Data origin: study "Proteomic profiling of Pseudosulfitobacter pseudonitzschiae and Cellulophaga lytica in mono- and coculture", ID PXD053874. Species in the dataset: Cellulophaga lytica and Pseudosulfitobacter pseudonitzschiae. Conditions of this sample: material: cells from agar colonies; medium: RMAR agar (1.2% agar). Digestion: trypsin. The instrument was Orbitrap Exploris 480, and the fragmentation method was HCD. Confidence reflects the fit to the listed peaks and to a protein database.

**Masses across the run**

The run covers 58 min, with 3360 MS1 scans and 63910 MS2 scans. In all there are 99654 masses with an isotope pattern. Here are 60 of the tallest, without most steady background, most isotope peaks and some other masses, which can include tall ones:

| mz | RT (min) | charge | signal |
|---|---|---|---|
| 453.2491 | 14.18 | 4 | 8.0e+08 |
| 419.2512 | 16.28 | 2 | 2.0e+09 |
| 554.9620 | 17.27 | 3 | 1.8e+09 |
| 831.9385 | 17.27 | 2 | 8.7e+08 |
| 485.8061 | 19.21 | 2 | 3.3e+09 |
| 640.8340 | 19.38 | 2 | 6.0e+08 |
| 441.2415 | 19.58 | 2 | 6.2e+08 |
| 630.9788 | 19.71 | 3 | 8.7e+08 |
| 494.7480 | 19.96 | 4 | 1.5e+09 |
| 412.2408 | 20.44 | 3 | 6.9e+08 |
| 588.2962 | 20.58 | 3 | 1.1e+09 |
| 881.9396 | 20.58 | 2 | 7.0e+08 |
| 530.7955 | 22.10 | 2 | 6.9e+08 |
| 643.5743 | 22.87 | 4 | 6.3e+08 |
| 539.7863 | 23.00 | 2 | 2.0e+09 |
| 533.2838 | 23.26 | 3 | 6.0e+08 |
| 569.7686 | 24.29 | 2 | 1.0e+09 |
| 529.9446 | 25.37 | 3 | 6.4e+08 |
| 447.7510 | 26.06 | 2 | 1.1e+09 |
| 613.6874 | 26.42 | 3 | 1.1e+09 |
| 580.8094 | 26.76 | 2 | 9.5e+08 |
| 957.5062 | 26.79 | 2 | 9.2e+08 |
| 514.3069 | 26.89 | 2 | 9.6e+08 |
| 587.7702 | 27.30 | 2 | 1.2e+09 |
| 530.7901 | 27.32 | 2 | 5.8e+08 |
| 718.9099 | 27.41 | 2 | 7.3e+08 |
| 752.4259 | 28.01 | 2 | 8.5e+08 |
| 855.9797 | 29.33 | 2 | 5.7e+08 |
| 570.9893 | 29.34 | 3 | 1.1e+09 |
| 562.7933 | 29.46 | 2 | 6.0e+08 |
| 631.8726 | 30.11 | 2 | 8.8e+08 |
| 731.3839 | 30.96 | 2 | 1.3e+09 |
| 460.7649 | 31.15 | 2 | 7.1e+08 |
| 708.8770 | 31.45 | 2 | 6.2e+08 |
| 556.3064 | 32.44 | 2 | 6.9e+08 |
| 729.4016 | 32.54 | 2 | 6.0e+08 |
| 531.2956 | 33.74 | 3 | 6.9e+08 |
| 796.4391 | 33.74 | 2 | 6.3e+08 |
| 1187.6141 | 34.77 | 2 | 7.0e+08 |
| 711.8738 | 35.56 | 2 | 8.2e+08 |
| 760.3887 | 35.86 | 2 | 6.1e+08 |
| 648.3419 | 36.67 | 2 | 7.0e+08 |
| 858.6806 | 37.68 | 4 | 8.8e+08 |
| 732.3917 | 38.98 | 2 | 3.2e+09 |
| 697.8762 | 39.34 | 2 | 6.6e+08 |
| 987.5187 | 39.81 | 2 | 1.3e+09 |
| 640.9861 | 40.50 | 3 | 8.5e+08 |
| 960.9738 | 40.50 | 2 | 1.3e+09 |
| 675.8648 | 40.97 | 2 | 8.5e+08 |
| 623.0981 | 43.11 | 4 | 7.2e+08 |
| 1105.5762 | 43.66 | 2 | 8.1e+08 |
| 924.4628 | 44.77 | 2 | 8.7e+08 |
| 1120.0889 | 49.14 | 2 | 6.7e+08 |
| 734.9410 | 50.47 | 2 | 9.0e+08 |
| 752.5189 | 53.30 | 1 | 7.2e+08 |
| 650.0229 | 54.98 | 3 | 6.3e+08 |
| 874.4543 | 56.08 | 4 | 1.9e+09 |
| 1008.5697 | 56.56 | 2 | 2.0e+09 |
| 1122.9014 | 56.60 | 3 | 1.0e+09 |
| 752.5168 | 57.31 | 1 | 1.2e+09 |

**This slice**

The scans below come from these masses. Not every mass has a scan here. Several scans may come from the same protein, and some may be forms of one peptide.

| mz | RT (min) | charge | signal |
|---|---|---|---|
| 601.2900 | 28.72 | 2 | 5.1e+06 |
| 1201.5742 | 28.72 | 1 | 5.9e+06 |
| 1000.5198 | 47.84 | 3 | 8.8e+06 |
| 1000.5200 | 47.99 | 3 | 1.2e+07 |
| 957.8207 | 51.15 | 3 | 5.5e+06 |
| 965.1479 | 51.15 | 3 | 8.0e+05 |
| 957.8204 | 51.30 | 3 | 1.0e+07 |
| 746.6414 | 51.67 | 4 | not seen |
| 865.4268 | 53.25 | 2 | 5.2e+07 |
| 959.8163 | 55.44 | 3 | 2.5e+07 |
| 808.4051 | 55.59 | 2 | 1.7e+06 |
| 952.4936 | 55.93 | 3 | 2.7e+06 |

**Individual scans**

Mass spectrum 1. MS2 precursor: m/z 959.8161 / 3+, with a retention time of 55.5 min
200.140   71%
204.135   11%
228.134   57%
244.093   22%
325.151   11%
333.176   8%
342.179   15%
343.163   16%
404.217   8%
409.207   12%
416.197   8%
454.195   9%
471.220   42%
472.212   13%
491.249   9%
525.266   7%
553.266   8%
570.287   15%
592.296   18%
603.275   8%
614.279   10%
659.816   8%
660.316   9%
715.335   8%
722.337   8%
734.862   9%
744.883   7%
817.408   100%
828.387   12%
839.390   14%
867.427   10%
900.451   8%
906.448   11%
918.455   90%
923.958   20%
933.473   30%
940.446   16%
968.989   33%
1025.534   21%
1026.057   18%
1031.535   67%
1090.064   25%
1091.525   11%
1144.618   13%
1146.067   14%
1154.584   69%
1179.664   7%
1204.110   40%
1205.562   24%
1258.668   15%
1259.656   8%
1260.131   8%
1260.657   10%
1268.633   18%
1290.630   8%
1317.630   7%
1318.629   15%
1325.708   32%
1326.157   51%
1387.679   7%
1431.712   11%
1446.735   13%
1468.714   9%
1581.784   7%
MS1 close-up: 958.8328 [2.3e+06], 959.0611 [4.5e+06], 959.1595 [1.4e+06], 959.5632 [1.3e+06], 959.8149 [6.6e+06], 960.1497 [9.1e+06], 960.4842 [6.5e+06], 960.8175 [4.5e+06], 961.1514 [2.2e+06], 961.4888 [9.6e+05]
Fragment ions: -
Suggested sequence: no reliable match

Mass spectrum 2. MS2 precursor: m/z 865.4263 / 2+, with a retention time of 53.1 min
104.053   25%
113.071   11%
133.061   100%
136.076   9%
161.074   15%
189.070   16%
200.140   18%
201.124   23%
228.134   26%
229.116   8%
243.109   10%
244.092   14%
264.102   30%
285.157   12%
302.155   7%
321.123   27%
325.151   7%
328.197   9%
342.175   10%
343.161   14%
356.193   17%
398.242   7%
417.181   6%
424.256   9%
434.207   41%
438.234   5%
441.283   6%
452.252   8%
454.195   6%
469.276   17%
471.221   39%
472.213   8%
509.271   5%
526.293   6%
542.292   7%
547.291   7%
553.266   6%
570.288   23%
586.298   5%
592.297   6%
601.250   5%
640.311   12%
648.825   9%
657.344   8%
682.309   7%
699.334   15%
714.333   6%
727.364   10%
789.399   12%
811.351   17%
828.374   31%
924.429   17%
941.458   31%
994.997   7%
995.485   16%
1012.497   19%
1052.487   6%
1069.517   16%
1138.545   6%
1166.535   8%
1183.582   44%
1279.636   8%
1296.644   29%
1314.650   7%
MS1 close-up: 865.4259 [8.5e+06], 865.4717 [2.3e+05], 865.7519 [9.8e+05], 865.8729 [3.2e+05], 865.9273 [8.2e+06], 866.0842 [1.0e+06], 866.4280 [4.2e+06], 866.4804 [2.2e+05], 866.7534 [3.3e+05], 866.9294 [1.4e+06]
Fragment ions: {"104.053": "imm M", "133.061": "y(1)", "161.074": "GM-CO internal", "189.070": "GM internal", "200.140": "a(2)", "201.124": "EV-CO internal", "228.134": "b(2)", "229.116": "EV internal", "243.109": "AGN internal", "244.092": "NE internal", "264.102": "y(2)", "285.157": "GNI internal", "302.155": "IGM internal", "321.123": "y(3)", "325.151": "b(3)-NH3", "342.175": "b(3)", "343.161": "NEV internal", "356.193": "IAGN internal", "398.242": "GNII internal", "417.181": "y(4)-NH3", "434.207": "y(4)", "454.195": "b(4)-NH3", "471.221": "b(4)", "542.292": "a(5)", "547.291": "y(5)", "553.266": "b(5)-NH3", "570.288": "b(5)", "682.309": "b(6)-NH3", "699.334": "b(6)", "789.399": "y(8)", "811.351": "b(7)-NH3", "828.374": "b(7)", "924.429": "b(8)-NH3", "941.458": "b(8)", "1012.497": "b(9)", "1052.487": "b(10)-NH3", "1069.517": "b(10)", "1166.535": "b(11)-NH3", "1296.644": "b(12)"}
Suggested sequence: NLNEVEEIAGNIIGMN (prob. 0.99)
From: Succinate--CoA ligase [ADP-forming] subunit beta (sucC, F0RFX9)

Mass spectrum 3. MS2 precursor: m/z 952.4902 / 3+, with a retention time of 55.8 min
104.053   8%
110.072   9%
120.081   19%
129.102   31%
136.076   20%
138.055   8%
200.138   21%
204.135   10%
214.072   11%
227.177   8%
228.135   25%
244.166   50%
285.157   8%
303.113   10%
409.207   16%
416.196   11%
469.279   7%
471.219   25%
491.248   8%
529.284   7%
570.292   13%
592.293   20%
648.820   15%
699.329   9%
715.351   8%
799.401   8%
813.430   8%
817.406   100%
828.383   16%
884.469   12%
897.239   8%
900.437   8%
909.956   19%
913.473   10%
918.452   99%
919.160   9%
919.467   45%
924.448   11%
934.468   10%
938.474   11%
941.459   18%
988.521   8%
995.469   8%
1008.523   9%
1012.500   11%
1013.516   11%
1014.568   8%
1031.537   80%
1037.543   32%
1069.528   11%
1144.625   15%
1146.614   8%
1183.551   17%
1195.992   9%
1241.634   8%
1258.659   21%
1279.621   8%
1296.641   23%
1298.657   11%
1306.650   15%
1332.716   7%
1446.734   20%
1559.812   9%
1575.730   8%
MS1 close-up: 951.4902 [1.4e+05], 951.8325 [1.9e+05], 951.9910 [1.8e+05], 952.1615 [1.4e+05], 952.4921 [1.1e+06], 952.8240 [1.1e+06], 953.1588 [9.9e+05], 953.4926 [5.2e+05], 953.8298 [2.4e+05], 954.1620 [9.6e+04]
Relative to scan 2, the neutral mass is about 1125.61 Da heavier. Recurring here: that scan's b(4), b(5), b(6), b(7), b(8), b(9), b(10) and b(12). Shifted by that mass: that scan's y(1) to 1258.659 (y(12) here), y(3) to 1446.734 (y(14) here), y(4) to 1559.812 (y(15) here).
Fragment ions: {"104.053": "imm M", "129.102": "y(1)-H2O", "200.138": "a(2)", "204.135": "y(2)", "227.177": "II internal", "228.135": "b(2)", "285.157": "GNI internal", "303.113": "GMN internal", "409.207": "y(8)++", "416.196": "IGMN internal", "471.219": "b(4)", "491.248": "y(5)", "570.292": "b(5)", "592.293": "y(6)", "699.329": "b(6)", "715.351": "y(14)-NH3++", "799.401": "y(8)-H2O", "817.406": "y(8)", "828.383": "b(7)", "900.437": "y(9)-H2O", "913.473": "y(18)-H2O++", "918.452": "y(9)", "924.448": "b(8)-NH3", "941.459": "b(8)", "995.469": "b(9)-NH3", "1012.500": "b(9)", "1013.516": "y(10)-H2O", "1031.537": "y(10)", "1069.528": "b(10)", "1144.625": "y(11)", "1183.551": "b(11)", "1241.634": "y(12)-NH3", "1258.659": "y(12)", "1279.621": "b(12)-NH3", "1296.641": "b(12)", "1446.734": "y(14)", "1559.812": "y(15)"}
Suggested sequence: NLNEVEEIAGNIIGMNLITPQTSAEGK (prob. 0.99)
From: Succinate--CoA ligase [ADP-forming] subunit beta (sucC, F0RFX9)

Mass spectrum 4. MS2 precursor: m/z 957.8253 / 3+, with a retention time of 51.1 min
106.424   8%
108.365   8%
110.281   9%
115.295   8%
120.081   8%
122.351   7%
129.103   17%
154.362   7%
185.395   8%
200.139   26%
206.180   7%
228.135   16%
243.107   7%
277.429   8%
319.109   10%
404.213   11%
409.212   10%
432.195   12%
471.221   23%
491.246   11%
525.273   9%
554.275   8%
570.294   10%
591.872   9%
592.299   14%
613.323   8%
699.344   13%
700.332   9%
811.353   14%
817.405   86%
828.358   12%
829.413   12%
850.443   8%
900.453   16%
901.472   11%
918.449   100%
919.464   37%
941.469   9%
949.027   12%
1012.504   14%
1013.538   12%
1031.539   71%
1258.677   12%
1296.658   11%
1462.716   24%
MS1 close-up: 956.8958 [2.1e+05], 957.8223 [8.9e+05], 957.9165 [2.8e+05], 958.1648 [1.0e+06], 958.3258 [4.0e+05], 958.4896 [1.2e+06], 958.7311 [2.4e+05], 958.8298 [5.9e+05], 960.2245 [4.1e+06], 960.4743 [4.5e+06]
Against scan 3, the neutral mass is about 16.01 Da heavier. Shared peaks include that scan's b(12), y(5), y(6), y(8), y(8)++, y(9), y(10) and y(12). Moved by the same mass: that scan's y(14) to 1462.716.
Fragment ions: {"129.103": "y(1)-H2O", "200.139": "a(2)", "228.135": "b(2)", "243.107": "AGN internal", "319.109": "GM[Oxidation]N internal", "404.213": "y(4)", "409.212": "y(8)++", "432.195": "IGM[Oxidation]N internal", "471.221": "b(4)", "491.246": "y(5)", "570.294": "b(5)", "592.299": "y(6)", "699.344": "b(6)", "811.353": "b(7)-NH3", "817.405": "y(8)", "828.358": "b(7)", "900.453": "y(9)-H2O", "918.449": "y(9)", "941.469": "b(8)", "1012.504": "b(9)", "1013.538": "y(10)-H2O", "1031.539": "y(10)", "1258.677": "y(12)", "1296.658": "b(12)", "1462.716": "y(14)"}
Suggested sequence: NLNEVEEIAGNIIGM[Oxidation]NLITPQTSAEGK (prob. 0.99)
From: Succinate--CoA ligase [ADP-forming] subunit beta (sucC, F0RFX9)

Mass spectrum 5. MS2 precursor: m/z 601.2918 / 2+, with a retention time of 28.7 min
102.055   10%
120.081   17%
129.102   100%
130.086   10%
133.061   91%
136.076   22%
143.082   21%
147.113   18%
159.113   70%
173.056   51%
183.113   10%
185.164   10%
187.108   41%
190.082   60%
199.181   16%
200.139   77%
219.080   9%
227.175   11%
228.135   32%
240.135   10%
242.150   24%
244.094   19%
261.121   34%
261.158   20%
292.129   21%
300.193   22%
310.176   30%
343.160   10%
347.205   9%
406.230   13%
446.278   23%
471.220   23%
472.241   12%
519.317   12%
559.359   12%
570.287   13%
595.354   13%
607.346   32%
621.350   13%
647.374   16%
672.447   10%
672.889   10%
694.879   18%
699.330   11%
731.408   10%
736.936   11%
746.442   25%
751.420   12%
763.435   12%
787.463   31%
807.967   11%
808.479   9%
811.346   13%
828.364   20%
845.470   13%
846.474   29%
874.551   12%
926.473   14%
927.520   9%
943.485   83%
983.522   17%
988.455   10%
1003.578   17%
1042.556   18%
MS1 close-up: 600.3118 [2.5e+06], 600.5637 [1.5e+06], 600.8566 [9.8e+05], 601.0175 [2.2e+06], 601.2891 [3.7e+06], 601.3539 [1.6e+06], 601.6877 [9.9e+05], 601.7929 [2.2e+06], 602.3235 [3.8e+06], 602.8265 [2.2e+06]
Against scan 2, this peptide measures about 528.27 Da lighter. Shared peaks include that scan's b(2), b(4), b(5), b(6) and y(1).
Fragment ions: {"102.055": "imm E", "133.061": "y(1)", "173.056": "y(2)-NH3", "190.082": "y(2)", "200.139": "a(2)", "228.135": "b(2)", "242.150": "IAG internal", "244.094": "y(3)-NH3", "261.121": "y(3)", "343.160": "NEV internal", "471.220": "b(4)", "570.287": "b(5)", "699.330": "b(6)", "811.346": "b(7)-NH3"}
Suggested sequence: NLNEVEEIAGN (prob. 0.99)
From: Succinate--CoA ligase [ADP-forming] subunit beta (sucC, F0RFX9)

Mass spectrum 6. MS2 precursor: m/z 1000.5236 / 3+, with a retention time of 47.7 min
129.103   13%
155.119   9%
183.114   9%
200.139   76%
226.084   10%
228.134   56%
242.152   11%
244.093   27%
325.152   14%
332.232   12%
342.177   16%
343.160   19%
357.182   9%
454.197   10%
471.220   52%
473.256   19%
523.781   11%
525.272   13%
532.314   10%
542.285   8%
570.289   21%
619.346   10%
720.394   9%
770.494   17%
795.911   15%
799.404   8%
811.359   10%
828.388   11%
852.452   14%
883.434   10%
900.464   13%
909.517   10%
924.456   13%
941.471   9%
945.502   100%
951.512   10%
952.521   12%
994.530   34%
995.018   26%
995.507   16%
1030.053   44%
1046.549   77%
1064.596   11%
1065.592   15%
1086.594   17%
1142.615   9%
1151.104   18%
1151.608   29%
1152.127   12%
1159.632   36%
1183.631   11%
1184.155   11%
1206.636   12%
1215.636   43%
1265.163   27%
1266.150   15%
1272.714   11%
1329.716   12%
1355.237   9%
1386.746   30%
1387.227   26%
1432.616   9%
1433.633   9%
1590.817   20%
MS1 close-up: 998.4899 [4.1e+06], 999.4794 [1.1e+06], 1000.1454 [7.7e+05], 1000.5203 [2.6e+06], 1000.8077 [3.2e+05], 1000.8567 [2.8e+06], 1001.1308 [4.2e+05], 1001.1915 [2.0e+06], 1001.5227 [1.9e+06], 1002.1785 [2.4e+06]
Against scan 4, this peptide measures about 128.09 Da heavier. Shared peaks include scan 4's b(2), b(4), b(5) and b(8). Moved by the same mass, divided by the ion's charge: that scan's y(4) to 532.314 (y(5) here), y(5) to 619.346 (y(6) here), y(6) to 720.394 (y(7) here), y(8) to 945.502 (y(9) here), y(8)++ to 473.256 (y(9)++ here).
Fragment ions: {"129.103": "y(1)-H2O", "200.139": "a(2)", "226.084": "NE-H2O internal", "228.134": "b(2)", "242.152": "IAG internal", "244.093": "NE internal", "325.152": "b(3)-NH3", "332.232": "y(3)", "342.177": "b(3)", "343.160": "NEV internal", "454.197": "b(4)-NH3", "471.220": "b(4)", "473.256": "y(9)++", "523.781": "y(10)++", "532.314": "y(5)", "570.289": "b(5)", "619.346": "y(6)", "720.394": "y(7)", "795.911": "y(15)++", "811.359": "b(7)-NH3", "828.388": "b(7)", "852.452": "y(16)++", "941.471": "b(8)", "945.502": "y(9)", "994.530": "y(19)++", "1030.053": "y(20)++", "1046.549": "y(10)", "1086.594": "y(21)++", "1142.615": "y(11)-NH3", "1151.104": "y(22)++", "1151.608": "y(22)++ 13C", "1159.632": "y(11)", "1183.631": "y(23)-CH4SO++", "1206.636": "y(23)-H2O++", "1215.636": "y(23)++", "1265.163": "y(24)++", "1272.714": "y(12)", "1386.746": "y(13)", "1590.817": "y(15)"}
Suggested sequence: NLNEVEEIAGNIIGM[Oxidation]NLITPQTSAEGKK (prob. 0.99)
From: Succinate--CoA ligase [ADP-forming] subunit beta (sucC, F0RFX9)

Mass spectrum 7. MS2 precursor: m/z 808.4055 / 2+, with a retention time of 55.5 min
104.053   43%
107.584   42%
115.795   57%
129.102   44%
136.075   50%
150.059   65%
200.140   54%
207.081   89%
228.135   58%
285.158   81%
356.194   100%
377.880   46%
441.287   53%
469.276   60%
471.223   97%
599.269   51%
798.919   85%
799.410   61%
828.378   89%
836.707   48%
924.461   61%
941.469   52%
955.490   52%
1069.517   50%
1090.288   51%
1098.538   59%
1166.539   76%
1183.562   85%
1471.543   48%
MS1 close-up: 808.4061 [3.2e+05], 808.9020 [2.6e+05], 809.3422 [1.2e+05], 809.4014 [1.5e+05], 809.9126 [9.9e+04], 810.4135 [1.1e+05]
Against scan 2, the neutral mass is about 114.04 Da lighter. The peaks in common include scan 2's b(2), b(4), b(7), b(8) and b(10). Shifted by that mass: that scan's y(2) to 150.059 (y(1) here), y(3) to 207.081 (y(2) here).
Fragment ions: {"104.053": "imm M", "150.059": "y(1)", "200.140": "a(2)", "207.081": "y(2)", "228.135": "b(2)", "285.158": "GNI internal", "356.194": "IAGN internal", "471.223": "b(4)", "799.410": "parent-H2O++", "828.378": "b(7)", "941.469": "b(8)", "1069.517": "b(10)", "1166.539": "b(11)-NH3", "1183.562": "b(11)"}
Suggested sequence: NLNEVEEIAGNIIGM (prob. 0.99)
From: Succinate--CoA ligase [ADP-forming] subunit beta (sucC, F0RFX9)

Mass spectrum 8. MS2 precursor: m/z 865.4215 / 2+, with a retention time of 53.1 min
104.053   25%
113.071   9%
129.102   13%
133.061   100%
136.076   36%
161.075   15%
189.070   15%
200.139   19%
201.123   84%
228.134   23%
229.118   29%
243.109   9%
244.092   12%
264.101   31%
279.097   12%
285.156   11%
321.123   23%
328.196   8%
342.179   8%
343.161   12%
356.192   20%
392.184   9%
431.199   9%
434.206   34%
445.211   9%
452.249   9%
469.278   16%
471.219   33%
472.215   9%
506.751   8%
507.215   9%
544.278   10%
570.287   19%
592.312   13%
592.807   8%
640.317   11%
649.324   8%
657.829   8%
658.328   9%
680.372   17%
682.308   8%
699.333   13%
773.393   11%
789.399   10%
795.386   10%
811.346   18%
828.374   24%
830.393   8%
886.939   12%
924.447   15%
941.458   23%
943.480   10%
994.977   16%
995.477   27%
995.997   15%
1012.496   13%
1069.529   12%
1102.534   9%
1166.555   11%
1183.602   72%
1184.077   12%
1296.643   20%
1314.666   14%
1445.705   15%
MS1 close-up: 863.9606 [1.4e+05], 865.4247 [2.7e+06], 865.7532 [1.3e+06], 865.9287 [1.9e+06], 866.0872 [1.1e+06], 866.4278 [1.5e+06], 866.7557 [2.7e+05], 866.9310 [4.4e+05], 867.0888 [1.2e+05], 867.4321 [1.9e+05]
Same precursor as scan 2 and at about the same time. Shared peaks include scan 2's b(8), b(9), b(12), y(1), y(2), y(3), y(4) and y(8).
Fragment ions: {"104.053": "imm M", "133.061": "y(1)", "161.075": "GM-CO internal", "189.070": "GM internal", "200.139": "a(2)", "201.123": "EV-CO internal", "228.134": "b(2)", "229.118": "EV internal", "243.109": "AGN internal", "244.092": "NE internal", "264.101": "y(2)", "285.156": "GNI internal", "321.123": "y(3)", "342.179": "b(3)", "343.161": "NEV internal", "356.192": "IAGN internal", "434.206": "y(4)", "471.219": "b(4)", "570.287": "b(5)", "682.308": "b(6)-NH3", "699.333": "b(6)", "789.399": "y(8)", "811.346": "b(7)-NH3", "828.374": "b(7)", "941.458": "b(8)", "995.477": "b(9)-NH3", "1012.496": "b(9)", "1296.643": "b(12)"}
Suggested sequence: NLNEVEEIAGNIIGMN (prob. 0.90)
From: Succinate--CoA ligase [ADP-forming] subunit beta (sucC, F0RFX9)

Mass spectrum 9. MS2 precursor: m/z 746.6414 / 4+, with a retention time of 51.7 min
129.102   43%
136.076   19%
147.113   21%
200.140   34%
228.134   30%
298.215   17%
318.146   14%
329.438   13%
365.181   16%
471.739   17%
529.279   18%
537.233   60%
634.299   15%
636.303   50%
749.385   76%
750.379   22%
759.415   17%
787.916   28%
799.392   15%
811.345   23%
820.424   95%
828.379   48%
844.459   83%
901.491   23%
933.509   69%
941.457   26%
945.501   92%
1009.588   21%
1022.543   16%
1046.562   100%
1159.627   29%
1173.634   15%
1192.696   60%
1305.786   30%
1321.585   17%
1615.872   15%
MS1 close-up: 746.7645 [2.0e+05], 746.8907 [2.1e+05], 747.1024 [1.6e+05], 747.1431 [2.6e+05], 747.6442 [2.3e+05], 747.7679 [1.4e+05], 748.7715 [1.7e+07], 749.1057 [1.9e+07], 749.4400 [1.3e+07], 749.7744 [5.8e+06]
Against scan 6, the neutral mass is about 16.01 Da lighter. Shared peaks include that scan's b(2), b(7), b(8), y(9), y(10) and y(11). Moved by the same mass, divided by the ion's charge: scan 6's y(15)++ to 787.916, y(16)++ to 844.459.
Fragment ions: {"129.102": "y(1)-H2O", "147.113": "y(1)", "200.140": "a(2)", "228.134": "b(2)", "759.415": "y(14)++", "787.916": "y(15)++", "811.345": "b(7)-NH3", "828.379": "b(7)", "844.459": "y(16)++", "941.457": "b(8)", "945.501": "y(9)", "1046.562": "y(10)", "1159.627": "y(11)"}
Suggested sequence: NLNEVEEIAGNIIGMNLITPQTSAEGKK (prob. 0.90)
From: Succinate--CoA ligase [ADP-forming] subunit beta (sucC, F0RFX9)

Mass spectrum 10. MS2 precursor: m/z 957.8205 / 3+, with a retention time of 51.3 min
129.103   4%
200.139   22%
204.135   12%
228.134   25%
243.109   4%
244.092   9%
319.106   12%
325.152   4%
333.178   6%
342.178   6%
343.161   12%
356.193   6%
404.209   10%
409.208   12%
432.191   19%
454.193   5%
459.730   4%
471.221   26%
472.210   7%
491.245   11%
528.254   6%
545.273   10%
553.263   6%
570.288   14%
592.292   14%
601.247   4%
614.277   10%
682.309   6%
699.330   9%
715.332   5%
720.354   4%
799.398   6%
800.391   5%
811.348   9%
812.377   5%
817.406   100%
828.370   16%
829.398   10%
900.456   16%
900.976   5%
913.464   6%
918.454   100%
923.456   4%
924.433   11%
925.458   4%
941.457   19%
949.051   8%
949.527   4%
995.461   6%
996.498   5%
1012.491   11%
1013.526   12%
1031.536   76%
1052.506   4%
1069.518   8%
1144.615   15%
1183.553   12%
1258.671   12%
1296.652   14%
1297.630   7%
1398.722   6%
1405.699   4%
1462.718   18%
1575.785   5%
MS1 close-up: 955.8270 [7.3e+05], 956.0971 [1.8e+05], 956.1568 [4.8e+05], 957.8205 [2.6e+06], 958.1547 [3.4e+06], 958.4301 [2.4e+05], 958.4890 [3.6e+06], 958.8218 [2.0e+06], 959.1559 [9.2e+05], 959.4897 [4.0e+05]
Same precursor as scan 4 and at about the same time. Shared peaks include scan 4's y(5), y(6), y(8), y(8)++, y(9), y(10), y(12) and y(14).
Fragment ions: {"129.103": "y(1)-H2O", "200.139": "a(2)", "204.135": "y(2)", "228.134": "b(2)", "243.109": "AGN internal", "244.092": "NE internal", "319.106": "GM[Oxidation]N internal", "325.152": "b(3)-NH3", "333.178": "y(3)", "342.178": "b(3)", "343.161": "NEV internal", "356.193": "IAGN internal", "404.209": "y(4)", "409.208": "y(8)++", "432.191": "IGM[Oxidation]N internal", "454.193": "b(4)-NH3", "459.730": "y(9)++", "471.221": "b(4)", "491.245": "y(5)", "553.263": "b(5)-NH3", "570.288": "b(5)", "592.292": "y(6)", "614.277": "PQTSAE internal", "682.309": "b(6)-NH3", "699.330": "b(6)", "720.354": "y(7)", "799.398": "y(8)-H2O", "811.348": "b(7)-NH3", "817.406": "y(8)", "828.370": "b(7)", "913.464": "a(8)", "918.454": "y(9)", "923.456": "b(8)-H2O", "924.433": "b(8)-NH3", "941.457": "b(8)", "995.461": "b(9)-NH3", "1012.491": "b(9)", "1013.526": "y(10)-H2O", "1031.536": "y(10)", "1069.518": "b(10)", "1144.615": "y(11)", "1183.553": "b(11)", "1258.671": "y(12)", "1296.652": "b(12)", "1398.722": "y(14)-CH4SO", "1405.699": "y(13)", "1462.718": "y(14)", "1575.785": "y(15)"}
Suggested sequence: NLNEVEEIAGNIIGM[Oxidation]NLITPQTSAEGK (prob. 0.99)
From: Succinate--CoA ligase [ADP-forming] subunit beta (sucC, F0RFX9)

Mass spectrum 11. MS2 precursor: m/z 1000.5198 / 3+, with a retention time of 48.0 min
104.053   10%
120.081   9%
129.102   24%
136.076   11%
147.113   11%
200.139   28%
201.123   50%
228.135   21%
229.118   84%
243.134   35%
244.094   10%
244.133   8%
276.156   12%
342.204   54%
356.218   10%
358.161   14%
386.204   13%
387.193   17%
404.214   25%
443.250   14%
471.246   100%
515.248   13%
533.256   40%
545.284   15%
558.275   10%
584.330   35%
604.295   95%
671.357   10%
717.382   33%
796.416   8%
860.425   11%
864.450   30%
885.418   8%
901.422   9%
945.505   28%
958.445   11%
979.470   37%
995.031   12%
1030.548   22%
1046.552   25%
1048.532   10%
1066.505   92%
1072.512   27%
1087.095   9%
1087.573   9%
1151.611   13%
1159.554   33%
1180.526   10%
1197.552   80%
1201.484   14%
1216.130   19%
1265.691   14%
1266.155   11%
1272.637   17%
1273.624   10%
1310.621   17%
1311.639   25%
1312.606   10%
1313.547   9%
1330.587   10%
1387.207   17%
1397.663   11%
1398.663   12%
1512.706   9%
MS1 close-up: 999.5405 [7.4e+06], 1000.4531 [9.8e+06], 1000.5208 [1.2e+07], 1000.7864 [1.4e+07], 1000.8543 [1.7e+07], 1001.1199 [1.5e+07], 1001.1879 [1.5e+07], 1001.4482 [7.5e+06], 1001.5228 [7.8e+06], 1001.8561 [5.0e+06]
The same precursor as scan 6 and at about the same time. The peaks in common include scan 6's b(2), y(9) and y(10).
Fragment ions: {"104.053": "imm M", "129.102": "y(1)-H2O", "147.113": "y(1)", "200.139": "a(2)", "228.135": "b(2)", "945.505": "y(9)", "1046.552": "y(10)"}
Suggested sequence: NLNEVEEIAGNIIGM[Oxidation]NLITPQTSAEGKK (prob. 0.60)
From: Succinate--CoA ligase [ADP-forming] subunit beta (sucC, F0RFX9), if the peptide is right
Looks chimeric with: DLLELSDDANDEGTNSLMSDFIAEQEK [z=3] - b(2) 229.118, y(2) 276.156, b(3) 342.204, y(3) 404.214, b(4) 471.246, y(4) 533.256, b(5) 584.330, y(5) 604.295, b(6) 671.357, y(6) 717.382, y(7) 864.450, y(8) 979.470, y(9) 1066.505, y(10) 1197.552, y(11) 1310.621, y(12) 1397.663

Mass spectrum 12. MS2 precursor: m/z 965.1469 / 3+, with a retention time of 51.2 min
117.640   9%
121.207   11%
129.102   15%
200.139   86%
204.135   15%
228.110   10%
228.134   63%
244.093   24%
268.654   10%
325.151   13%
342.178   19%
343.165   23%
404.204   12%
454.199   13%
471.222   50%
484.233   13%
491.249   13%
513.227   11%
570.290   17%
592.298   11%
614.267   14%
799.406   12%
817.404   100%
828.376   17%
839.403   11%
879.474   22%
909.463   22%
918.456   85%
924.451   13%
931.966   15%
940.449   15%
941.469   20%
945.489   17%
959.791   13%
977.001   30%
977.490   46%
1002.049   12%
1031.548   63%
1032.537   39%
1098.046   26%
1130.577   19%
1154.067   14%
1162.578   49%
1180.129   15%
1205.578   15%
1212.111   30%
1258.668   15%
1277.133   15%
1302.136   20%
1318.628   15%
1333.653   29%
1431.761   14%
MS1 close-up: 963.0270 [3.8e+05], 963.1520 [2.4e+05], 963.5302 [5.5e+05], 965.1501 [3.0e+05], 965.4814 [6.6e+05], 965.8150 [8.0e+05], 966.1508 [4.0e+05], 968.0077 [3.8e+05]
Fragment ions: -
Suggested sequence: no confident match

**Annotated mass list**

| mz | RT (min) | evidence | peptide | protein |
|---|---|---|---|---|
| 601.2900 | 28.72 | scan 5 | NLNEVEEIAGN | sucC |
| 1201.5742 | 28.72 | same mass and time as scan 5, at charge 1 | NLNEVEEIAGN | sucC |
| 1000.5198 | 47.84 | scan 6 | NLNEVEEIAGNIIGM[Oxidation]NLITPQTSAEGKK | sucC |
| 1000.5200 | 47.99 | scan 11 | NLNEVEEIAGNIIGM[Oxidation]NLITPQTSAEGKK (uncertain) | sucC, if the peptide is right |
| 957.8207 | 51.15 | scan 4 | NLNEVEEIAGNIIGM[Oxidation]NLITPQTSAEGK | sucC |
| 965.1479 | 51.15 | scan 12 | unassigned | - |
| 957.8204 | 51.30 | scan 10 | NLNEVEEIAGNIIGM[Oxidation]NLITPQTSAEGK | sucC |
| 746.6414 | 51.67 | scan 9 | NLNEVEEIAGNIIGMNLITPQTSAEGKK | sucC |
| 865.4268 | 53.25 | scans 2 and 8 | NLNEVEEIAGNIIGMN | sucC |
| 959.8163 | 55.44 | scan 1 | unassigned | - |
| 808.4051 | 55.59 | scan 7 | NLNEVEEIAGNIIGM | sucC |
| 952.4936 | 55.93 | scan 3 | NLNEVEEIAGNIIGMNLITPQTSAEGK | sucC |

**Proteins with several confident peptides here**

- Scans 2, 3, 4, 5, 6, 7, 8, 9 and 10: 5 peptides of Succinate--CoA ligase [ADP-forming] subunit beta (sucC, F0RFX9). These scans cover residues 69-96 of its 396 residues. Scan 11 may belong here too.